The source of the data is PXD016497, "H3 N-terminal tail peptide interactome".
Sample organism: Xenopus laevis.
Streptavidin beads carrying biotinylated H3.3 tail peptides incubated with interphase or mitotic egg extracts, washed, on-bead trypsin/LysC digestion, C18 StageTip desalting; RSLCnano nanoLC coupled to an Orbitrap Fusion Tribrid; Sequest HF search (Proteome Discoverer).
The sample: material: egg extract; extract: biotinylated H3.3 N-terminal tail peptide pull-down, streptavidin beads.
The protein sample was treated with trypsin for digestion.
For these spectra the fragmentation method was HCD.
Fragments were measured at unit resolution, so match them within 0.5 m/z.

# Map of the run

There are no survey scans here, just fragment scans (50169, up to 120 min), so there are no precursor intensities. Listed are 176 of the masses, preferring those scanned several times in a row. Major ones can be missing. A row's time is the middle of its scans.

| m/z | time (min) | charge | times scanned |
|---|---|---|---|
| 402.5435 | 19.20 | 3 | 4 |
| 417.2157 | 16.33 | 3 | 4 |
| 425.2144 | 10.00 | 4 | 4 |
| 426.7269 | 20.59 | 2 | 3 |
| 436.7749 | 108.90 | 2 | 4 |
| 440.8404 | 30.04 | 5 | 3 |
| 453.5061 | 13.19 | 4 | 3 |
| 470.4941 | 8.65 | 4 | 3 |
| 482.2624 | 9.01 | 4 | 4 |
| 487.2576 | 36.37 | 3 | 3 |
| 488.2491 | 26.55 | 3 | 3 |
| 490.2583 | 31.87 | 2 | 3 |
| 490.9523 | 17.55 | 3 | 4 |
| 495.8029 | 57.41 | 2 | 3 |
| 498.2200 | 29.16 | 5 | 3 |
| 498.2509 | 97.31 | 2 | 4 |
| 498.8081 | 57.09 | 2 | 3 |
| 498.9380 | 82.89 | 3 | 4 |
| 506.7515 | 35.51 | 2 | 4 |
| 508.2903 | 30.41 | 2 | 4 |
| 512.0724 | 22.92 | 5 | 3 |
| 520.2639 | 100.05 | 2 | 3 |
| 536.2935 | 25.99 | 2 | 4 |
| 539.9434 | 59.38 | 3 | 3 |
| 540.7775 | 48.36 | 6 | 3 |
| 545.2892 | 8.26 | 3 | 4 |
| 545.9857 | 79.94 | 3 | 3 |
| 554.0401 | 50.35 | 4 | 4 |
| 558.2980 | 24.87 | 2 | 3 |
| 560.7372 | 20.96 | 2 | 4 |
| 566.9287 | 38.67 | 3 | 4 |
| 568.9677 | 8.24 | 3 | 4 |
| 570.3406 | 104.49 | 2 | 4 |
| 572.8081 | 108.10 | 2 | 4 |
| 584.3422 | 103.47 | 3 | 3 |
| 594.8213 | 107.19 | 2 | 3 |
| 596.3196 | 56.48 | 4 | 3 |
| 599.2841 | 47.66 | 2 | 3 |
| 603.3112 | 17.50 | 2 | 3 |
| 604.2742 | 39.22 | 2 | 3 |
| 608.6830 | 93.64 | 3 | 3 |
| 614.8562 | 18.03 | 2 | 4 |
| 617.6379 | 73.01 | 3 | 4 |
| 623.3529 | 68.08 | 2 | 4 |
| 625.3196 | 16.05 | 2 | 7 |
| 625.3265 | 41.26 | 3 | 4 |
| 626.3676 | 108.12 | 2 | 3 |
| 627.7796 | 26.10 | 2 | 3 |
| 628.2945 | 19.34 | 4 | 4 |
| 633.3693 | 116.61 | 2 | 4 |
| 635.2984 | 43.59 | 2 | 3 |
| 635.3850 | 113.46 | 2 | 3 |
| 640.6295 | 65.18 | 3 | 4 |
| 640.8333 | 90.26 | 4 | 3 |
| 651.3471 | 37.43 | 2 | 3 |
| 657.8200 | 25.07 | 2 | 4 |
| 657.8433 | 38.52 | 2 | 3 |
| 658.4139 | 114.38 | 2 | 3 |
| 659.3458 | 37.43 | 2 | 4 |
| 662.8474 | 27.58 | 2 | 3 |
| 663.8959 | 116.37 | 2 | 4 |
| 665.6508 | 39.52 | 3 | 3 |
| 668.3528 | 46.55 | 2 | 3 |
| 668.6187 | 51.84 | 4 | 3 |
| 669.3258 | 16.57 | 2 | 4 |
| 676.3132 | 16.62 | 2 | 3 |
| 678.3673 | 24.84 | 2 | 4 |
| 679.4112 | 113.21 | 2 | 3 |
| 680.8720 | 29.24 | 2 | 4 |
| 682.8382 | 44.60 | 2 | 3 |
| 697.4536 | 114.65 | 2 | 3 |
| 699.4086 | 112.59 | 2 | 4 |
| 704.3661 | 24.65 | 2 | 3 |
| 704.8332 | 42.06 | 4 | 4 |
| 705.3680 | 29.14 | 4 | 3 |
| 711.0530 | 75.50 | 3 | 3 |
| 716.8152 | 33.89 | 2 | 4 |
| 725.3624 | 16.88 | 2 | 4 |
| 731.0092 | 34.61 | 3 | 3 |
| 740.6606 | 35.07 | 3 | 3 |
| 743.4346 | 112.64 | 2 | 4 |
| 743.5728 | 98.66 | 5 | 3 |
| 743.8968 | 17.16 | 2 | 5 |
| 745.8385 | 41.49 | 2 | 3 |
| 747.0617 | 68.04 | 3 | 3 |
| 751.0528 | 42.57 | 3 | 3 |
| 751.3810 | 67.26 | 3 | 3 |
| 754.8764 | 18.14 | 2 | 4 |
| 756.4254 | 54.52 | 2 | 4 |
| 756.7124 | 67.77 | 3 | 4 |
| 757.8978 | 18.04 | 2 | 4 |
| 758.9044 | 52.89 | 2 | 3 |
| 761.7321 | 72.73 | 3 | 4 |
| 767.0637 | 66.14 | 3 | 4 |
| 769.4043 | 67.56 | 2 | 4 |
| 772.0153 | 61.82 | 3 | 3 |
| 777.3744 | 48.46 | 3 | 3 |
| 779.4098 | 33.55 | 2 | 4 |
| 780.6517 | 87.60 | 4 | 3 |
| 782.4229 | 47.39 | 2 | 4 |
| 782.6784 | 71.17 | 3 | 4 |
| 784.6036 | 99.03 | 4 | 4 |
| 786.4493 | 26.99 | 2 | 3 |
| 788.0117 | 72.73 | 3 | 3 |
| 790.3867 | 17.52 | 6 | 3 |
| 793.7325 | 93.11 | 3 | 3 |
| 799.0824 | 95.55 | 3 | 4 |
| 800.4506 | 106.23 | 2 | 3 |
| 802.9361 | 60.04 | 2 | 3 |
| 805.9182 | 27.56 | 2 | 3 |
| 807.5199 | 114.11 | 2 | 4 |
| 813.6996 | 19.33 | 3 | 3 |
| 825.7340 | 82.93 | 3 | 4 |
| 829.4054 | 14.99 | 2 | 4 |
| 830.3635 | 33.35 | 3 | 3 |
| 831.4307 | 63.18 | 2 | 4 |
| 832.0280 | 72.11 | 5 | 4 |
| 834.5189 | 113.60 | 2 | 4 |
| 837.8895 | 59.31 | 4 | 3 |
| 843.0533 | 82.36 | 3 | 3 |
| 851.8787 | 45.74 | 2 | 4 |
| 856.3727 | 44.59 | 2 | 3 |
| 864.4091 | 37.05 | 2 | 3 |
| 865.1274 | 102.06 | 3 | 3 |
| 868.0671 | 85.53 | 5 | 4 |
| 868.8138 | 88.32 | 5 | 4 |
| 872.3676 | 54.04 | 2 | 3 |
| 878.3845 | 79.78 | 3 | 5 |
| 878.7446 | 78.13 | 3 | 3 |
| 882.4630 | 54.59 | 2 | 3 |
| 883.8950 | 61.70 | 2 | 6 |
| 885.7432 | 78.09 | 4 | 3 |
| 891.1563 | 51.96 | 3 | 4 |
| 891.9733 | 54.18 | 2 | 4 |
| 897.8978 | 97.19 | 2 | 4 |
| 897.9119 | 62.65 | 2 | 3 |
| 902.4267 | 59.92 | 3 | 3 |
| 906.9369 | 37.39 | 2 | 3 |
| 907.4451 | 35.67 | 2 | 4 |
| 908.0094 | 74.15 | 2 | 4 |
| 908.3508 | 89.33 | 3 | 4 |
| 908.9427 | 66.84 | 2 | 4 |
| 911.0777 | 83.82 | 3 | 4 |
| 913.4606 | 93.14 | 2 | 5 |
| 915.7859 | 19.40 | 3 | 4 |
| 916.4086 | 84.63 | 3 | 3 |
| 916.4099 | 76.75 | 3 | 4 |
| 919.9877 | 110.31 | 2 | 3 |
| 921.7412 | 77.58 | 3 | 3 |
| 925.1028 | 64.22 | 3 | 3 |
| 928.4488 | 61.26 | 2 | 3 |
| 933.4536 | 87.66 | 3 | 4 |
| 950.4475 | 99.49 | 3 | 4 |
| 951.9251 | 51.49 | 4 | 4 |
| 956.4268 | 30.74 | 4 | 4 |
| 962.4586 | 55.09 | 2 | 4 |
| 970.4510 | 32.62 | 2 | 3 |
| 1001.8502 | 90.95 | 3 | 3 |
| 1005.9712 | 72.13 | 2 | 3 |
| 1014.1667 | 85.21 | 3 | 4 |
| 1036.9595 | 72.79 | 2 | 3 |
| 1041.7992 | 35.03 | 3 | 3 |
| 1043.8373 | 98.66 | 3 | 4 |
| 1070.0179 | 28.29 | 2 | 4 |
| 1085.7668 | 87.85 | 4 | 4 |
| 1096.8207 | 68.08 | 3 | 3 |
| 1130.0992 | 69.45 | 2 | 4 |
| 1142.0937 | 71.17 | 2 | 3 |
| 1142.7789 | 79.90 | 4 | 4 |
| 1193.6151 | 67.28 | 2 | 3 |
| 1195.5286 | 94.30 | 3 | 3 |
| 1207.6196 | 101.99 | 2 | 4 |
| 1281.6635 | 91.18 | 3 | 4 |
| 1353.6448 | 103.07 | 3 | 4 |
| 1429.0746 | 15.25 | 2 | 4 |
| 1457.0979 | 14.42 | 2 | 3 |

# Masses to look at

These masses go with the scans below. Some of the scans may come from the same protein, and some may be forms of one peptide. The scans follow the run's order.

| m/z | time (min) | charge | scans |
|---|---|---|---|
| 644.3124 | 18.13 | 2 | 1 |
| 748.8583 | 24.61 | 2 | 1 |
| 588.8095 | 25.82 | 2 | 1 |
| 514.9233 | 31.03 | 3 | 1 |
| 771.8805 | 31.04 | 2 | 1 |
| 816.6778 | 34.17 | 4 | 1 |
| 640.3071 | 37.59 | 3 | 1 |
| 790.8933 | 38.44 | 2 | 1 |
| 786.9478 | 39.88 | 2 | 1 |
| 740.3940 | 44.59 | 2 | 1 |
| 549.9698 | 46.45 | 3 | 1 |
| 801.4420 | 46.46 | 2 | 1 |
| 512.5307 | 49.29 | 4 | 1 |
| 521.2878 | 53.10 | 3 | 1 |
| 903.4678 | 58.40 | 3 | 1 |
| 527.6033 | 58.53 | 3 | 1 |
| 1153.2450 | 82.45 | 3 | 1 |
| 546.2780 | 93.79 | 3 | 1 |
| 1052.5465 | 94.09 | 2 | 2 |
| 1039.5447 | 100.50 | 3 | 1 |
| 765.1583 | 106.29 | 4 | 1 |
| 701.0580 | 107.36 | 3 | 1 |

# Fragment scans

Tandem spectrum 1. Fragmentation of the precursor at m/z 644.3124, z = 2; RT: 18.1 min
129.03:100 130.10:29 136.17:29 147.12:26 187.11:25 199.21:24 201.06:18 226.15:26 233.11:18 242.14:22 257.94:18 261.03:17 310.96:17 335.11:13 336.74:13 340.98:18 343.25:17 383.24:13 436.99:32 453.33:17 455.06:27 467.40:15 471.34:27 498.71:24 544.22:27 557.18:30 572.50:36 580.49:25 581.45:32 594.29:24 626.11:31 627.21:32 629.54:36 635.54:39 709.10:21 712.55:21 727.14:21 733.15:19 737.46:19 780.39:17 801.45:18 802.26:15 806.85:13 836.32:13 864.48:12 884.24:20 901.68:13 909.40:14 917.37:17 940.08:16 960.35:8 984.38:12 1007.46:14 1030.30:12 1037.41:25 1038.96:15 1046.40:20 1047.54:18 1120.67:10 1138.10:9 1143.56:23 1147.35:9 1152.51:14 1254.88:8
Interpreted peaks: {"y1 +K": 147.12, "y8": 1046.40, "y9^2 +L": 580.49, "b2 +QL": 242.14, "b5 +QQQ": 626.11, "b7 +EE": 884.24, "y1-18": 129.03, "b6-18": 737.46, "p-18^2": 635.54}
Best candidate: QLQQQEEEQK
Certainty: uncertain

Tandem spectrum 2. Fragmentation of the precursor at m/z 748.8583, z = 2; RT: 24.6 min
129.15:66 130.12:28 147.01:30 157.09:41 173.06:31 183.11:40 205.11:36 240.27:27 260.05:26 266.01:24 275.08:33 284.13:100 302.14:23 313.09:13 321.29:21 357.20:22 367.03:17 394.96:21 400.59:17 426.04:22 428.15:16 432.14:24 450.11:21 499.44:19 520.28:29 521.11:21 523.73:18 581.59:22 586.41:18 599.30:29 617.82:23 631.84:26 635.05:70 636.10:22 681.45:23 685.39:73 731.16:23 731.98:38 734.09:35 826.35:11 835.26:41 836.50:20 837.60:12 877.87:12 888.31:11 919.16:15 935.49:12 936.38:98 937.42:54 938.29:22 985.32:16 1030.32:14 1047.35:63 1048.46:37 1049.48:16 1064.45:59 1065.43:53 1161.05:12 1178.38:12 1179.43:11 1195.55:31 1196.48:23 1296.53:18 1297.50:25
Interpreted peaks: {"y1 +K": 147.01, "y2 +Q": 275.08, "y4 +NM": 520.28, "y5 +D": 635.05, "y6 +V": 734.09, "y7 +T": 835.26, "y8 +T": 936.38, "y9 +Q": 1064.45, "y10 +M": 1195.55, "y11 +T": 1296.53, "b3 +VTT": 302.14, "y10-17": 1178.38, "b2-18": 183.11, "b3-18": 284.13, "a2": 173.06, "y5 isotope": 636.10, "y8 isotope": 937.42, "y10 isotope": 1196.48}
Best candidate: VTTMQTTVDNMQK
Certainty: secure

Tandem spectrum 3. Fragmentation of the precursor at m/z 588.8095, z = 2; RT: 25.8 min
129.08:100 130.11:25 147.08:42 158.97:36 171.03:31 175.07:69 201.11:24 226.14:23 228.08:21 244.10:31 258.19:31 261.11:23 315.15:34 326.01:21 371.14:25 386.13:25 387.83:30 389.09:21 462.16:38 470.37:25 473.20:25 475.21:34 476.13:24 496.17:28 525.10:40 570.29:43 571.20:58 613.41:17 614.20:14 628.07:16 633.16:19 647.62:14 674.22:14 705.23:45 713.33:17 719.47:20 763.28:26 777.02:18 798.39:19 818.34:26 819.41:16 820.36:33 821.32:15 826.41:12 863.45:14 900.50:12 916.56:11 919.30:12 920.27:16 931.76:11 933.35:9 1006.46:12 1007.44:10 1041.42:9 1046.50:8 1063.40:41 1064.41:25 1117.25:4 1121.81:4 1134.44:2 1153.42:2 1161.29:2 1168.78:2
Interpreted peaks: {"y1 +K": 147.08, "y2 +N": 261.11, "y4 +TI": 475.21, "y6 +DD": 705.23, "y7 +I": 818.34, "y8 +T": 919.30, "y9 +S": 1006.46, "y10 +G": 1063.40, "b2 +IG": 171.03, "b3 +S": 258.19, "y1-18": 129.08, "y2-17": 244.10, "a7": 674.22, "y7 isotope": 819.41, "y9 isotope": 1007.44, "y10 isotope": 1064.41}
Best candidate: IGSTIDDTINK
Certainty: secure

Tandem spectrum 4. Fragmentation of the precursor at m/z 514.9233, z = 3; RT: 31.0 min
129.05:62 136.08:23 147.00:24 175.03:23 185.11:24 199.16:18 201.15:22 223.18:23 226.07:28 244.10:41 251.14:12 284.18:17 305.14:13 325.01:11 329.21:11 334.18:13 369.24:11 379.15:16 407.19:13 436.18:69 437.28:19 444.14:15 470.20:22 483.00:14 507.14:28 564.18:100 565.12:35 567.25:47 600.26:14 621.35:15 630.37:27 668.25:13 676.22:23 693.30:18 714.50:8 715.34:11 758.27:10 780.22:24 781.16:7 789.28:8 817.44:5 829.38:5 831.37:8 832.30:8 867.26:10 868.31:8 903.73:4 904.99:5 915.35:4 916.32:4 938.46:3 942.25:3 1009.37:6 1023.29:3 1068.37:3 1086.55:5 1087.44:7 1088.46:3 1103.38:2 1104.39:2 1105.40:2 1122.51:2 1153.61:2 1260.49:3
Interpreted peaks: {"y1 +R": 175.03, "y3 +GF": 379.15, "y4 +G": 436.18, "y5 +A": 507.14, "y6 +G": 564.18, "y7 +E": 693.30, "y8 +S": 780.22, "y9 +S": 867.26, "y11 +GV": 1023.29, "y14^2 +KYI": 714.50, "b2 +DK": 244.10, "b3 +Y": 407.19, "y2-17": 305.14, "b2-18": 226.07, "Y immonium": 136.08, "y4 isotope": 437.28, "y6 isotope": 565.12, "y8 isotope": 781.16}
Best candidate: DKYIGVSSEGAGGFR
Certainty: secure

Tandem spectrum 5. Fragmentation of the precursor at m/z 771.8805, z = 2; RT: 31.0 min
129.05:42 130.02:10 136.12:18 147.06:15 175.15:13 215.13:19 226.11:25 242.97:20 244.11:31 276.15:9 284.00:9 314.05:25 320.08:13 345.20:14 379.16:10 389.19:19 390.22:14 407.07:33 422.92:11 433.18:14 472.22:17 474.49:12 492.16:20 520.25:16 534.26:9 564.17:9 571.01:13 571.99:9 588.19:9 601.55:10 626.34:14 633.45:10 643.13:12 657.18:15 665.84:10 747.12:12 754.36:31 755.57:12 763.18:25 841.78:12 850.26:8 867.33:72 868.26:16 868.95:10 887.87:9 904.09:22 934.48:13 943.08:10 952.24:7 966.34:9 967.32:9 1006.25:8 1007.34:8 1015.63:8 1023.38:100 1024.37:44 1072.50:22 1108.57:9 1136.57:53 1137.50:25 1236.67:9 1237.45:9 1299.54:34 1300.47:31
The same neutral mass as scan 4, in a different charge state and at about the same time. The peaks in common include scan 4's b2, b3, y1, y6, y9 and y11.
Interpreted peaks: {"y1 +R": 175.15, "y6": 564.17, "y9 +SSE": 867.33, "y10 +V": 966.34, "y11 +G": 1023.38, "y12 +I": 1136.57, "y13 +Y": 1299.54, "b2 +DK": 244.11, "b3 +Y": 407.07, "b4 +I": 520.25, "y11-17": 1006.25, "b2-18": 226.11, "b3-18": 389.19, "a4": 492.16, "y3 or a3": 379.16, "b8 or y9-17": 850.26, "Y immonium": 136.12, "y9 isotope": 868.26, "y11 isotope": 1024.37, "y12 isotope": 1137.50, "y13 isotope": 1300.47}
Best candidate: DKYIGVSSEGAGGFR
Certainty: secure

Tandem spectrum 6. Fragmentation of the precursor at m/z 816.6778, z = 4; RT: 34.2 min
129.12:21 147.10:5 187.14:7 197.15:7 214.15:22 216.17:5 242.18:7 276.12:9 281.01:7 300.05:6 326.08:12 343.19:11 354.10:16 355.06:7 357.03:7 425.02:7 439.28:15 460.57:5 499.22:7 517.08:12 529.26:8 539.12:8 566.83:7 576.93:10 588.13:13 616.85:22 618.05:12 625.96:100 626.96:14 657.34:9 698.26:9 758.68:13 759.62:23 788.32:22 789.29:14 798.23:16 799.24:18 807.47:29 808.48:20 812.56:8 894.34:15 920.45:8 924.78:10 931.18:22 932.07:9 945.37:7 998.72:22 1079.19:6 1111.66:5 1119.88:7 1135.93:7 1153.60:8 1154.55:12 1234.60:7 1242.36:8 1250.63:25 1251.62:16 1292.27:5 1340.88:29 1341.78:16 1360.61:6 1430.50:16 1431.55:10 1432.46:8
Interpreted peaks: {"y1 +K": 147.10, "y5": 529.26, "y6 +K": 657.34, "y11": 1153.60, "y12 +P": 1250.63, "y12^2": 625.96, "y18^2": 920.45, "y22^2": 1119.88, "y26^2": 1292.27, "y27^2 +P": 1340.88, "y27^3": 894.34, "b2 +QI": 242.18, "b3 +T": 343.19, "y1-18": 129.12, "y2-18": 216.17, "b3-17": 326.08, "b4-17": 439.28, "b20-18^2": 998.72, "a2": 214.15, "p-18^4": 812.56, "y12 isotope": 1251.62}
Best candidate: QITLQPTTAAGERGSANTSEPPTANIKPTPSK
Certainty: probable

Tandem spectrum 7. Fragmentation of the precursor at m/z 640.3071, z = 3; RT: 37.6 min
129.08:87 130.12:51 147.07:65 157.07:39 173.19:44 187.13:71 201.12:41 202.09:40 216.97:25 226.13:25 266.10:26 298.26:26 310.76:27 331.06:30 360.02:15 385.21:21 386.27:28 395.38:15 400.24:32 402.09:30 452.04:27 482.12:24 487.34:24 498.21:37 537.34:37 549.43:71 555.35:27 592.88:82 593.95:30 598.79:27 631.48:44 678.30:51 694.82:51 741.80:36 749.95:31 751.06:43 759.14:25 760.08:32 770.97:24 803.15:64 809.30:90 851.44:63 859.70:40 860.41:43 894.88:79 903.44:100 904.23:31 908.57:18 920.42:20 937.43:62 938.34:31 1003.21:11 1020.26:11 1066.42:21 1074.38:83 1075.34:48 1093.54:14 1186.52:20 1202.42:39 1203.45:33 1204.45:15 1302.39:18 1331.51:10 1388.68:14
Interpreted peaks: {"y4": 549.43, "y5 +E": 678.30, "y6 +M": 809.30, "y7 +Q": 937.43, "y8 +H": 1074.38, "y9 +Q": 1202.42, "y11 +SV": 1388.68, "y11^2": 694.82, "y13^2 +SE": 803.15, "y14^2 +N": 859.70, "y15^2 +S": 903.44, "b2 +LS": 201.12, "y1-18": 157.07, "y7-17": 920.42, "a2": 173.19, "b5^2 or y4-18^2": 266.10, "y3-17 or b4-17": 385.21, "b4 or y3": 402.09, "y12^2 or b13^2": 759.14, "y7 isotope": 938.34, "y8 isotope": 1075.34, "y9 isotope": 1203.45}
Best candidate: LSNSESVQHQMEFLNR
Certainty: secure

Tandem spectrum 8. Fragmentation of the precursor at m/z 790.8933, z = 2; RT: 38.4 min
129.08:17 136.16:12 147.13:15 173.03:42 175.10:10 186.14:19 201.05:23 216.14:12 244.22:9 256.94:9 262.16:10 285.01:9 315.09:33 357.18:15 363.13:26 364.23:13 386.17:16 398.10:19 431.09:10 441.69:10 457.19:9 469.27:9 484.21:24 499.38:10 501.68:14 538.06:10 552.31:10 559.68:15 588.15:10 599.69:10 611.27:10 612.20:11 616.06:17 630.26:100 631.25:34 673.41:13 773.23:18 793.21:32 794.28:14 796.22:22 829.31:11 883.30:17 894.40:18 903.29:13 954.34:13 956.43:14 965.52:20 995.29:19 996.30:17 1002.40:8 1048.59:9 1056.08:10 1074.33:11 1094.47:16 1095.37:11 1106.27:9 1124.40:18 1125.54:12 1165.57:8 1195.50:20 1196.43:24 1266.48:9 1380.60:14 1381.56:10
Interpreted peaks: {"y1 +K": 147.13, "y2 +D": 262.16, "y3 +T": 363.13, "y6 +PGI": 630.26, "y7 +Y": 793.21, "y8 +T": 894.40, "y9 +A": 965.52, "y10 +E": 1094.47, "y11 +A": 1165.57, "y12 +T": 1266.48, "y13 +N": 1380.60, "b2 +SI": 201.05, "b3 +N": 315.09, "y1-18": 129.08, "b4-18": 398.10, "b5-18": 469.27, "a2": 173.03, "a6": 588.15, "Y immonium": 136.16, "y6 isotope": 631.25, "y7 isotope": 794.28, "y10 isotope": 1095.37, "y13 isotope": 1381.56}
Best candidate: SINTAEATYPGITDK
Certainty: secure

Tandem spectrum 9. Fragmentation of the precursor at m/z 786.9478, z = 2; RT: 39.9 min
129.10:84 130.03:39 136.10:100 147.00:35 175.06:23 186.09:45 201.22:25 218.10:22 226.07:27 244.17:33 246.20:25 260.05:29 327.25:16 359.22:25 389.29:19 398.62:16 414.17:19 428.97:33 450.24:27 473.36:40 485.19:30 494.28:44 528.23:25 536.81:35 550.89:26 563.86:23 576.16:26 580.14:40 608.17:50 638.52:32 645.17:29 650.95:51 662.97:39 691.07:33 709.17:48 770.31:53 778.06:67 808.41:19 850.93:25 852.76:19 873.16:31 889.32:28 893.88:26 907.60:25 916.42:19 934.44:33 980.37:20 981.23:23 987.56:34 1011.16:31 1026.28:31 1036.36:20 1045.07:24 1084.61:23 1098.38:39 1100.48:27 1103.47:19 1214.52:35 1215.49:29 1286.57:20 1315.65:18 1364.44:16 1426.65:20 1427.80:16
Interpreted peaks: {"y1 +K": 147.00, "y2 +L": 260.05, "y3 +V": 359.22, "y4 +N": 473.36, "b2 +GQ": 186.09, "b5 +ARY": 576.16, "b9": 987.56, "b9^2": 494.28, "b10 +I": 1100.48, "b10^2": 550.89, "b11 +N": 1214.52, "b13 +VL": 1426.65, "y1-18": 129.10, "p-18^2": 778.06, "Y immonium": 136.10, "b11 isotope": 1215.49, "b13 isotope": 1427.80}
Best candidate: GQARYPINSINVLK
Certainty: secure

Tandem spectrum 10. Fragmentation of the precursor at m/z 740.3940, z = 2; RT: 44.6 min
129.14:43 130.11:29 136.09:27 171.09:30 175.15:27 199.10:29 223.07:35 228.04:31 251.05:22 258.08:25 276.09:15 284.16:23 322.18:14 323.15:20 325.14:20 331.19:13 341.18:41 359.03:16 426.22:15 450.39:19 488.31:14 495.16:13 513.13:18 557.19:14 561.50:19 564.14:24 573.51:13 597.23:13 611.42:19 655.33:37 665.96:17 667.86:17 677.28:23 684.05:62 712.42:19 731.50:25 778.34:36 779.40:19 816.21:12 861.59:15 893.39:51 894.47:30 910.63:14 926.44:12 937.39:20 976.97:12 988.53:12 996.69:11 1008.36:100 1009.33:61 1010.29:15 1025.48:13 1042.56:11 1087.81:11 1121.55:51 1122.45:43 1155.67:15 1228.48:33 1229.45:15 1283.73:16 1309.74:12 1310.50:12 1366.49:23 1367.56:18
Relative to scan 3, the neutral mass is about 303.17 Da heavier. Shared peaks include scan 3's b2 and b3. Shifted by that mass: scan 3's y1 to 450.39 (y3 here), y2 to 564.14 (y4 here), y4 to 778.34 (y6 here), y6 to 1008.36 (y8 here), y7 to 1121.55 (y9 here).
Interpreted peaks: {"y1 +R": 175.15, "y2 +F": 322.18, "y3 +K": 450.39, "y4 +N": 564.14, "y5 +I": 677.28, "y6 +T": 778.34, "y7 +D": 893.39, "y8 +D": 1008.36, "y9 +I": 1121.55, "y9^2": 561.50, "y11 +ST": 1309.74, "y11^2": 655.33, "y12 +G": 1366.49, "y12^2": 684.05, "b2 +IG": 171.09, "b3 +S": 258.08, "b4 +T": 359.03, "b4-18": 341.18, "a4": 331.19, "p-18^2": 731.50, "y6 isotope": 779.40, "y7 isotope": 894.47, "y8 isotope": 1009.33, "y9 isotope": 1122.45, "y12 isotope": 1367.56}
Best candidate: IGSTIDDTINKFR
Certainty: secure

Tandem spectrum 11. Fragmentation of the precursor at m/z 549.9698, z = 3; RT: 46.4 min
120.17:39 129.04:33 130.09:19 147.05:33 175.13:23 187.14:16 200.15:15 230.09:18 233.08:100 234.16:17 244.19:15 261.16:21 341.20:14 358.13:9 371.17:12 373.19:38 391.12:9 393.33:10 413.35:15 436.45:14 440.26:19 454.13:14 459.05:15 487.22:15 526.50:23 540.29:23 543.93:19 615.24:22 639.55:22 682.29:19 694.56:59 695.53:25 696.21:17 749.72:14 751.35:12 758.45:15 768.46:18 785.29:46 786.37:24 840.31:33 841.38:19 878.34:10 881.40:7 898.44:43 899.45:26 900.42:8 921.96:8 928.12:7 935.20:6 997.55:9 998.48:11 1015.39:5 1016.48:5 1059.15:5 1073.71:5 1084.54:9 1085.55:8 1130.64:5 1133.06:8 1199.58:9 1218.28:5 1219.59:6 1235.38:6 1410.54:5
Interpreted peaks: {"y1 +K": 147.05, "y3 +PE": 373.19, "y3^2": 187.14, "y4 +N": 487.22, "y4^2": 244.19, "y5 +K": 615.24, "y7 +GL": 785.29, "y7^2": 393.33, "y8 +I": 898.44, "y9 +V": 997.55, "y10 +S": 1084.54, "y11 +D": 1199.58, "y13^2 +TS": 694.56, "b2 +LF": 261.16, "b14^2": 751.35, "y1-18": 129.04, "y8-17": 881.40, "b10-18": 1015.39, "a2": 233.08, "p-18^3": 543.93, "F immonium": 120.17, "y7 isotope": 786.37, "y8 isotope": 899.45, "y10 isotope": 1085.55}
Best candidate: LFTSDSVIGLKNPEK
Certainty: secure

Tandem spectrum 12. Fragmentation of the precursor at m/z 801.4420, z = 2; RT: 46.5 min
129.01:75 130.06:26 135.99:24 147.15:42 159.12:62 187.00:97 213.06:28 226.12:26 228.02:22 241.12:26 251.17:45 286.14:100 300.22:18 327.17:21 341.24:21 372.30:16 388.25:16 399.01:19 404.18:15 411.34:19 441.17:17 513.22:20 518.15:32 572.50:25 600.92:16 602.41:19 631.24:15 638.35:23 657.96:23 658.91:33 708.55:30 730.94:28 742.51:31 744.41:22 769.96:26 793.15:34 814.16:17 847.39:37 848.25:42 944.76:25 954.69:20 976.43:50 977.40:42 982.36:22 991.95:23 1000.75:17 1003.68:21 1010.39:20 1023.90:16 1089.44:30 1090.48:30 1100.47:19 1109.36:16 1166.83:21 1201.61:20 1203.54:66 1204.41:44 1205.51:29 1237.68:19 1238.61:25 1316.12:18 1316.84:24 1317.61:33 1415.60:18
Interpreted peaks: {"y1 +K": 147.15, "y3 +KE": 404.18, "y4 +N": 518.15, "y5 +L": 631.24, "y7 +ES": 847.39, "y8 +E": 976.43, "y9 +L": 1089.44, "y10 +N": 1203.54, "y10^2": 602.41, "y11^2 +L": 658.91, "y12 +V": 1415.60, "y12^2": 708.55, "b2 +SV": 187.00, "b3 +V": 286.14, "b5 +LN": 513.22, "y1-18": 129.01, "a2": 159.12, "y10 isotope": 1204.41}
Best candidate: SVVLNLEESLNKEK
Certainty: secure

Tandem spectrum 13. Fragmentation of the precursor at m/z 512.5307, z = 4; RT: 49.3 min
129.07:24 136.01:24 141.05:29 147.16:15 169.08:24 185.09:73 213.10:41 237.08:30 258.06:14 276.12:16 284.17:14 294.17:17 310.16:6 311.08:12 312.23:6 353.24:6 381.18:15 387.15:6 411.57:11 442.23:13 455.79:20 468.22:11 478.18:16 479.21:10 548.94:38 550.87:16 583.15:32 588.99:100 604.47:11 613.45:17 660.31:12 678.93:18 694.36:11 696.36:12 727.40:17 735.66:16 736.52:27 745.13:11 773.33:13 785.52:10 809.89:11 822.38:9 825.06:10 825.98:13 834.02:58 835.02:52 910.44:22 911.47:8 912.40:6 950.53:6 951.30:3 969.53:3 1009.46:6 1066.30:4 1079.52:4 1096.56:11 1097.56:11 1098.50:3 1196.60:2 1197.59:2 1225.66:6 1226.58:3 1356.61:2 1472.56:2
Interpreted peaks: {"y1 +K": 147.16, "y2 +E": 276.12, "y5 +RVE": 660.31, "y6 +L": 773.33, "y7 +H": 910.44, "y7^2": 455.79, "y8 +V": 1009.46, "y9 +S": 1096.56, "y9^2": 548.94, "y10 +E": 1225.66, "y10^2": 613.45, "y11 +M": 1356.61, "y11^2": 678.93, "y12^2 +N": 735.66, "y13^2 +V": 785.52, "y14^2 +P": 834.02, "y15^3 +P": 588.99, "b2 +VL": 213.10, "b3 +A": 284.17, "b4 +P": 381.18, "b5 +P": 478.18, "b8 +VNM": 822.38, "b13^2": 694.36, "y1-18": 129.07, "y2-18": 258.06, "y9-17": 1079.52, "y10-18^2": 604.47, "y14-18^2": 825.06, "a2": 185.09, "a4": 353.24, "y7 isotope": 911.47, "y10 isotope": 1226.58}
Best candidate: VLAPPVNMESVHLRVEEK
Certainty: secure

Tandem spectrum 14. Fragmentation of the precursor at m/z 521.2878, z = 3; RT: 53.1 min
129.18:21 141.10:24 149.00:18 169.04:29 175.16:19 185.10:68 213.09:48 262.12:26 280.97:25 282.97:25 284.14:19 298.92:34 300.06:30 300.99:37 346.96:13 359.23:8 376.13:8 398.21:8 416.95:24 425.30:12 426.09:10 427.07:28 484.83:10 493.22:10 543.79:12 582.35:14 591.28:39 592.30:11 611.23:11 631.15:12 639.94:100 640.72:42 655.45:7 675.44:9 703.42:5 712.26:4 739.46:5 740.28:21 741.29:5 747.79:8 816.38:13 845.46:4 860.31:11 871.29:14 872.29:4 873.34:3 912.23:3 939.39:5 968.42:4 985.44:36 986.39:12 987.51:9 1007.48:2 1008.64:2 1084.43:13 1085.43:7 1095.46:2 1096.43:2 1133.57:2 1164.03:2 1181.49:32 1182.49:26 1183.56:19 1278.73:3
Against scan 13, the neutral mass is about 485.25 Da lighter. Shared peaks include that scan's b2. Moved by the same mass: scan 13's y5 to 175.16 (y1 here), y7 to 425.30 (y3 here), y9 to 611.23 (y5 here), y10 to 740.28 (y6 here), y11 to 871.29 (y7 here).
Interpreted peaks: {"y1 +R": 175.16, "y3 +HL": 425.30, "y5 +SV": 611.23, "y6 +E": 740.28, "y7 +M": 871.29, "y8 +N": 985.44, "y8^2": 493.22, "y9 +V": 1084.43, "y10 +P": 1181.49, "y10^2": 591.28, "y11 +P": 1278.73, "y11^2": 639.94, "y12^2 +A": 675.44, "b2 +VL": 213.09, "y8-17": 968.42, "y10-18^2": 582.35, "a2": 185.10, "y11^3 or y7-18^2": 427.07, "y6 isotope": 741.29, "y7 isotope": 872.29, "y8 isotope": 986.39, "y9 isotope": 1085.43, "y10 isotope": 1182.49}
Best candidate: VLAPPVNMESVHLR
Certainty: secure

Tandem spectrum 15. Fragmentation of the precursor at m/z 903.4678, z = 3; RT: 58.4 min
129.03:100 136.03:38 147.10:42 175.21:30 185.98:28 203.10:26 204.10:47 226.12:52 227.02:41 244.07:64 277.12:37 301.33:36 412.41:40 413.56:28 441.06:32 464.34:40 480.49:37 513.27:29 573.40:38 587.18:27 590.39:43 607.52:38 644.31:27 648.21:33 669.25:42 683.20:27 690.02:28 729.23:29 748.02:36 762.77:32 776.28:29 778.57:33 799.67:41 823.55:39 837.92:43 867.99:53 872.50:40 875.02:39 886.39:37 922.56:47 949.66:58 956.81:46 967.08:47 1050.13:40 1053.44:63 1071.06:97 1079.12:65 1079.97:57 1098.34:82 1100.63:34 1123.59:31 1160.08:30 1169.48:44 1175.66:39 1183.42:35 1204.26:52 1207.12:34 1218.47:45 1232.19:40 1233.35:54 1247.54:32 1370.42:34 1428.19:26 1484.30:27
Interpreted peaks: {"y1 +K": 147.10, "y2 +P": 244.07, "y3 +G": 301.33, "y5 +LV": 513.27, "y10^2": 587.18, "y11^2 +Y": 669.25, "y17^2": 967.08, "b10^2": 573.40, "b18^2": 1098.34, "b20^2 +LV": 1204.26, "y1-18": 129.03, "y2-18": 226.12, "Y immonium": 136.03}
Best candidate: LRDFQDGQGQLIYYERPDLVGPK via the M+1 peak
Certainty: secure

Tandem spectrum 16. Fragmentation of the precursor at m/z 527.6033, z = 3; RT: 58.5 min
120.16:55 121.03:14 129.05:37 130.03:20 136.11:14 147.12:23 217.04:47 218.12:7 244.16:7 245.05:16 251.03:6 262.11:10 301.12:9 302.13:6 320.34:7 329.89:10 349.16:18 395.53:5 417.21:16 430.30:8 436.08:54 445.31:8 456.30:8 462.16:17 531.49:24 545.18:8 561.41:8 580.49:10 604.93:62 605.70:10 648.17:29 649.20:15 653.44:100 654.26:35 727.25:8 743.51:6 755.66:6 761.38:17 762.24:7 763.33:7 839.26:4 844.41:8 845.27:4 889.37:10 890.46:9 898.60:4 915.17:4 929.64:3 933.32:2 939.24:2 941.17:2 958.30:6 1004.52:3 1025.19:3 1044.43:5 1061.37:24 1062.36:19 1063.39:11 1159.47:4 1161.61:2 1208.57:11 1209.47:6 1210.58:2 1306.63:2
Interpreted peaks: {"y1 +K": 147.12, "y2 +D": 262.11, "y3 +S": 349.16, "y4 +I": 462.16, "y6 +GE": 648.17, "y7 +L": 761.38, "y8 +K": 889.37, "y9 +D": 1004.52, "y10 +G": 1061.37, "y10^2": 531.49, "y11 +F": 1208.57, "y11^2": 604.93, "y12^2 +P": 653.44, "y12^3": 436.08, "y13^2 +F": 727.25, "b2 +AG": 129.05, "b9": 933.32, "y2-18": 244.16, "y2-17": 245.05, "F immonium": 120.16, "y6 isotope": 649.20, "y7 isotope": 762.24, "y10 isotope": 1062.36, "y11 isotope": 1209.47}
Best candidate: AGFPFGDKLGEISDK
Certainty: secure

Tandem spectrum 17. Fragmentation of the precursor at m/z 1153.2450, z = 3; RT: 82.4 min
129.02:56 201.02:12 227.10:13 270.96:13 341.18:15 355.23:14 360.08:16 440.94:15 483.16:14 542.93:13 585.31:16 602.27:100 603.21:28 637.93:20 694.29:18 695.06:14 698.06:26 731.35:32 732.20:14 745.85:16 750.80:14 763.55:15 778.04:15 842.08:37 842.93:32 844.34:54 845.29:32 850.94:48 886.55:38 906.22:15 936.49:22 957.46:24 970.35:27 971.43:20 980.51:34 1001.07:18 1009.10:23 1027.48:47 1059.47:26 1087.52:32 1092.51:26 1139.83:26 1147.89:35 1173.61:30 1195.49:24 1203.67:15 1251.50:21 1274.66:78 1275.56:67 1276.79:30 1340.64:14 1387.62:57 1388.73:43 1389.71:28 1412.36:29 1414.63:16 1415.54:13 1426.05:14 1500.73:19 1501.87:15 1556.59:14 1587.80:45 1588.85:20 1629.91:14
Interpreted peaks: {"y5": 602.27, "y6 +E": 731.35, "y7 +I": 844.34, "y8 +I": 957.46, "y10 +DT": 1173.61, "y11 +T": 1274.66, "y11^2": 637.93, "y12 +I": 1387.62, "y12^2": 694.29, "y13 +L": 1500.73, "y14 +S": 1587.80, "y18^2": 980.51, "y33^2": 1629.91, "b19^2": 850.94, "b20^2 +A": 886.55, "b24^2": 1092.51, "b27^2 +TDT": 1251.50, "y1-18": 129.02, "y5-17": 585.31, "b5-18": 483.16, "b22-18^2": 970.35, "b17^2 or y13^2": 750.80, "y5 isotope": 603.21, "y6 isotope": 732.20, "y7 isotope": 845.29, "y11 isotope": 1275.56, "y12 isotope": 1388.73, "y13 isotope": 1501.87, "y14 isotope": 1588.85}
Best candidate: KAPGFGGFGSSGGSSMSNSAVSLITDTIIEPEKTK
Certainty: probable

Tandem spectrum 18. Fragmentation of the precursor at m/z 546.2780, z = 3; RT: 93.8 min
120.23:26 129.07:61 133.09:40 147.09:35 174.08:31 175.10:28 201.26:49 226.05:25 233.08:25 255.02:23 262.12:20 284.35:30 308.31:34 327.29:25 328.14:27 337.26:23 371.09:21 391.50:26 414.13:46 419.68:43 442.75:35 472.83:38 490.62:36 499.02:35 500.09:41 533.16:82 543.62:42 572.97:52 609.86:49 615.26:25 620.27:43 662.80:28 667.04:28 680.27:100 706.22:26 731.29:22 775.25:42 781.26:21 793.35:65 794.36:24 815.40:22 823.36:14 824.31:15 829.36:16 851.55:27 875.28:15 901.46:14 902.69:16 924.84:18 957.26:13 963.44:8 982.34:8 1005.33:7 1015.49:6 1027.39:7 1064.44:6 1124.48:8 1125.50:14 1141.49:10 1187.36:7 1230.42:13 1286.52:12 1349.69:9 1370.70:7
Interpreted peaks: {"y1 +K": 147.09, "y5": 533.16, "y6 +F": 680.27, "y7 +L": 793.35, "y14^2": 775.25, "b7": 731.29, "b11^2": 609.86, "y1-18": 129.07, "F immonium": 120.23, "y7 isotope": 794.36}
Best candidate: SSNDLVDLLFNSGQK
Certainty: secure

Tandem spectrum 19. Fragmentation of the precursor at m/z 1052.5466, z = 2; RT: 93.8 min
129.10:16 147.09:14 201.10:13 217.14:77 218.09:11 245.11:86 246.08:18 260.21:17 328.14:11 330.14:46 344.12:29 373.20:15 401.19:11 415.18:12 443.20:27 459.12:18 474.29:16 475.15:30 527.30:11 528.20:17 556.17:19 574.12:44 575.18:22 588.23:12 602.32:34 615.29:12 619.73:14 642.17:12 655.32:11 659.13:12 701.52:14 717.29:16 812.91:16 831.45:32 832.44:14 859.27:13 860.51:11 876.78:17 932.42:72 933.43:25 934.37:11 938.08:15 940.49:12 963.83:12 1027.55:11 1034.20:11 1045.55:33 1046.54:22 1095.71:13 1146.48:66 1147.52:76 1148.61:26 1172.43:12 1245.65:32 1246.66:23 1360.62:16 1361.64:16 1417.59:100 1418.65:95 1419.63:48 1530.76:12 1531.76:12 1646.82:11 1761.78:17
Interpreted peaks: {"y1 +K": 147.09, "y2 +L": 260.21, "y3 +I": 373.20, "y4 +T": 474.29, "y6 +GA": 602.32, "y7 +D": 717.29, "y8 +N": 831.45, "y9 +T": 932.42, "y10 +I": 1045.55, "y11 +T": 1146.48, "y12 +V": 1245.65, "y13 +D": 1360.62, "y14 +G": 1417.59, "y15 +I": 1530.76, "b2 +ML": 245.11, "b3 +V": 344.12, "b4 +D": 459.12, "b5 +D": 574.12, "b8 +IGD": 859.27, "b11 +VTI": 1172.43, "y1-18": 129.10, "y5-18": 527.30, "y5-17": 528.20, "y10-18": 1027.55, "b5-18": 556.17, "b9-18": 940.49, "a2": 217.14, "b5 isotope": 575.18, "y8 isotope": 832.44, "y9 isotope": 933.43, "y10 isotope": 1046.54, "y12 isotope": 1246.66, "y13 isotope": 1361.64, "y14 isotope": 1418.65, "y15 isotope": 1531.76}
Best candidate: MLVDDIGDVTITNDGATILK
Certainty: secure

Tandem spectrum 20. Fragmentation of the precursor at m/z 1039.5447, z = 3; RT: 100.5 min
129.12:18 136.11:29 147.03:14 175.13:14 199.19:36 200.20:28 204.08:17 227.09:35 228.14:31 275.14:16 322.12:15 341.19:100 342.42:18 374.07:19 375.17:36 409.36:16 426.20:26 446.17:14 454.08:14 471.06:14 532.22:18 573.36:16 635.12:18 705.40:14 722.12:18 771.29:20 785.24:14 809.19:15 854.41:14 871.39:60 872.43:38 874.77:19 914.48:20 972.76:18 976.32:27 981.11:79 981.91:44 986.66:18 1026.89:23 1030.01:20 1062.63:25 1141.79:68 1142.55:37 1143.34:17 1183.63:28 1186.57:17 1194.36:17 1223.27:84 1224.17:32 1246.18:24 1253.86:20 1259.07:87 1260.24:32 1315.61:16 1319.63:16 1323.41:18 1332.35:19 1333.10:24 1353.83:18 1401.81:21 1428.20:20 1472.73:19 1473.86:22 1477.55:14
Interpreted peaks: {"y1 +K": 147.03, "y2 +Q": 275.14, "y3 +V": 374.07, "y5 +SA": 532.22, "y8 +PEL": 871.39, "y11 +DSL": 1186.57, "y13 +SK": 1401.81, "y14 +A": 1472.73, "y16^2 +YI": 874.77, "y18^2 +PD": 981.11, "y19^2 +Y": 1062.63, "y21^2 +GT": 1141.79, "y22^2 +Y": 1223.27, "y23^2 +A": 1259.07, "y24^2 +F": 1332.35, "b2 +LL": 227.09, "b3 +N": 341.19, "b4 +L": 454.08, "y8-17": 854.41, "a2": 199.19, "a4": 426.20, "a5": 573.36, "Y immonium": 136.11, "y8 isotope": 872.43}
Best candidate: LLNLFAYGTYPDYIASKDSLPELSAVQK
Certainty: secure

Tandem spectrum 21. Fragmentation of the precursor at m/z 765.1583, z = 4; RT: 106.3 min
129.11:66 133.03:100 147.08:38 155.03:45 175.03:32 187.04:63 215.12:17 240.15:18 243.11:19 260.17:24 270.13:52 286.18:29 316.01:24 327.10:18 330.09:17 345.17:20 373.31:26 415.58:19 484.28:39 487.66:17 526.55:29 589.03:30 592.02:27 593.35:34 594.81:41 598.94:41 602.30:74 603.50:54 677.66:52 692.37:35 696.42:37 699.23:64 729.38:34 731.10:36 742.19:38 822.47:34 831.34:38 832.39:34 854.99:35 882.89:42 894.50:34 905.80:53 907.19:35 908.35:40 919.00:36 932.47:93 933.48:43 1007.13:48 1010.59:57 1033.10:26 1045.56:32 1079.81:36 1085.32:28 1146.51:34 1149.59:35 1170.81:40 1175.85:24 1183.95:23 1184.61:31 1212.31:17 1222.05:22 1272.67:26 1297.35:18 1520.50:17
Against scan 19, this peptide measures about 953.53 Da heavier. The peaks in common include scan 19's y1, y2, y3, y6, y8, y9, y10 and y11.
Interpreted peaks: {"y1 +K": 147.08, "y2 +L": 260.17, "y3 +I": 373.31, "y6 +GAT": 602.30, "y8 +ND": 831.34, "y9 +T": 932.47, "y10 +I": 1045.56, "y11 +T": 1146.51, "b2 +SS": 175.03, "b4 +LG": 345.17, "b11": 1085.32, "b18^2": 907.19, "b20^2 +VT": 1007.13, "y1-18": 129.11, "y2-17": 243.11, "b3-18": 270.13, "b4-18": 327.10, "y23-17^2 or y23-18^2": 1222.05, "y9 isotope": 933.48}
Best candidate: SSLGPVGLDKMLVDDIGDVTITNDGATILK
Certainty: probable

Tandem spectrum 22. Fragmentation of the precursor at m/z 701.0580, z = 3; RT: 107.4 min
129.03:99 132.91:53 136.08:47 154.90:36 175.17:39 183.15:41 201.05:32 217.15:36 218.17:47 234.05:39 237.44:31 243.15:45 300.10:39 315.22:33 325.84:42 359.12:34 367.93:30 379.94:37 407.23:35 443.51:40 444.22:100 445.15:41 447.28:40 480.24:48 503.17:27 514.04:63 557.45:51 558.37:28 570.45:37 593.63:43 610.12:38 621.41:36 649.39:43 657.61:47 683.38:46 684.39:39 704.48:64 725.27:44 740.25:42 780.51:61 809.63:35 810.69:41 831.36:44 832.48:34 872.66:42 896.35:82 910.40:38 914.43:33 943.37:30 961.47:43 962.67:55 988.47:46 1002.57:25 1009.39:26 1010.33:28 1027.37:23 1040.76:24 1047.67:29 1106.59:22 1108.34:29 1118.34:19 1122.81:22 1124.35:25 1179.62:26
Interpreted peaks: {"y2 +AK": 218.17, "y4 +LL": 444.22, "y5 +I": 557.45, "y6 +F": 704.48, "y8 +EQ": 961.47, "y13^2": 725.27, "b3 +(ac)-AGE": 300.10, "b7": 740.25, "b9 +SS": 914.43, "b10 +I": 1027.37, "y1-18": 129.03, "b10-18": 1009.39, "y4 isotope": 445.15}
Best candidate: (ac)-AGEQKPSSSILEQFILLAK
Certainty: secure

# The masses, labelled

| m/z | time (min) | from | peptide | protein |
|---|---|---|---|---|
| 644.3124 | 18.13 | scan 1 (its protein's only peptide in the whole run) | QLQQQEEEQK (only a guess) | rrp9.L, if the peptide is right (rests on one peptide) |
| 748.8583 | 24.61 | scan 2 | VTTMQTTVDNMQK | Nucleoprotein TPR (A0A974D021) |
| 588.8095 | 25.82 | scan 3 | IGSTIDDTINK | clint1.S |
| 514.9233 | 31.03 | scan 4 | DKYIGVSSEGAGGFR | clint1.S |
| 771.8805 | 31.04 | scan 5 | DKYIGVSSEGAGGFR | clint1.S |
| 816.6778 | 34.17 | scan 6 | QITLQPTTAAGERGSANTSEPPTANIKPTPSK | Nucleoprotein TPR (A0A974D021) |
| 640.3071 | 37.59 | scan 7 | LSNSESVQHQMEFLNR | tsc1.S |
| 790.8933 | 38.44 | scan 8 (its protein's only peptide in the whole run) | SINTAEATYPGITDK | non-specific serine/threonine protein kinase (A0A974C6Z4) (rests on one peptide) |
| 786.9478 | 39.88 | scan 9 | GQARYPINSINVLK | a variant or close relative of tcp1.S |
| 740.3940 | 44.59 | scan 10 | IGSTIDDTINKFR | clint1.S |
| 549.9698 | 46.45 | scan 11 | LFTSDSVIGLKNPEK | Coatomer subunit delta (A0A974HCE7) |
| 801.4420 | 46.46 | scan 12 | SVVLNLEESLNKEK | Nucleoprotein TPR (A0A974D021) |
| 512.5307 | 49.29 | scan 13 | VLAPPVNMESVHLRVEEK | Coatomer subunit delta (A0A974HCE7) |
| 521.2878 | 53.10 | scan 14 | VLAPPVNMESVHLR | Coatomer subunit delta (A0A974HCE7) |
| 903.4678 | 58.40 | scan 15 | LRDFQDGQGQLIYYERPDLVGPK via the M+1 peak | Uncharacterized protein LOC108711265 isoform X1 (A0A1L8GZR0) |
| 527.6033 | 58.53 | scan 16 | AGFPFGDKLGEISDK | clint1.S |
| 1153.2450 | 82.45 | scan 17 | KAPGFGGFGSSGGSSMSNSAVSLITDTIIEPEKTK | Coatomer subunit delta (A0A974HCE7) |
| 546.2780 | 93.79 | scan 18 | SSNDLVDLLFNSGQK | a variant or close relative of clint1.S |
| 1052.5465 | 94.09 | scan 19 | MLVDDIGDVTITNDGATILK | tcp1.S |
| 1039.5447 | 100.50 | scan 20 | LLNLFAYGTYPDYIASKDSLPELSAVQK | cops7b.L |
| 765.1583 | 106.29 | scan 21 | SSLGPVGLDKMLVDDIGDVTITNDGATILK | tcp1.S |
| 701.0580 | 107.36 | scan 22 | (ac)-AGEQKPSSSILEQFILLAK | a variant or close relative of cops7b.L |

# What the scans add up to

- Scans 2, 6 and 12: 3 peptides of Nucleoprotein TPR (XELAEV_18025631mg, A0A974D021). These scans cover residues 966-979, 1486-1498 and 1638-1669 of its 2321 residues.
- Scans 3, 4, 5, 10, 16 and 18: 5 peptides of Clathrin interactor 1 S homeolog (clint1.S, Q63ZU4) or of its close relatives.
- Scans 9, 19 and 21: 3 peptides of T-complex protein 1 subunit alpha (tcp1.S, Q6NTQ5) or of its close relatives.
- Scans 11, 13, 14 and 17: 4 peptides of Coatomer subunit delta (XELAEV_18035401mg, A0A974HCE7). These scans cover residues 180-214, 267-284 and 340-354 of its 514 residues.
- Scans 20 and 22: 2 peptides of COP9 signalosome subunit 7B L homeolog isoform X1 (cops7b.L, A0A8J0U824) or of its close relatives.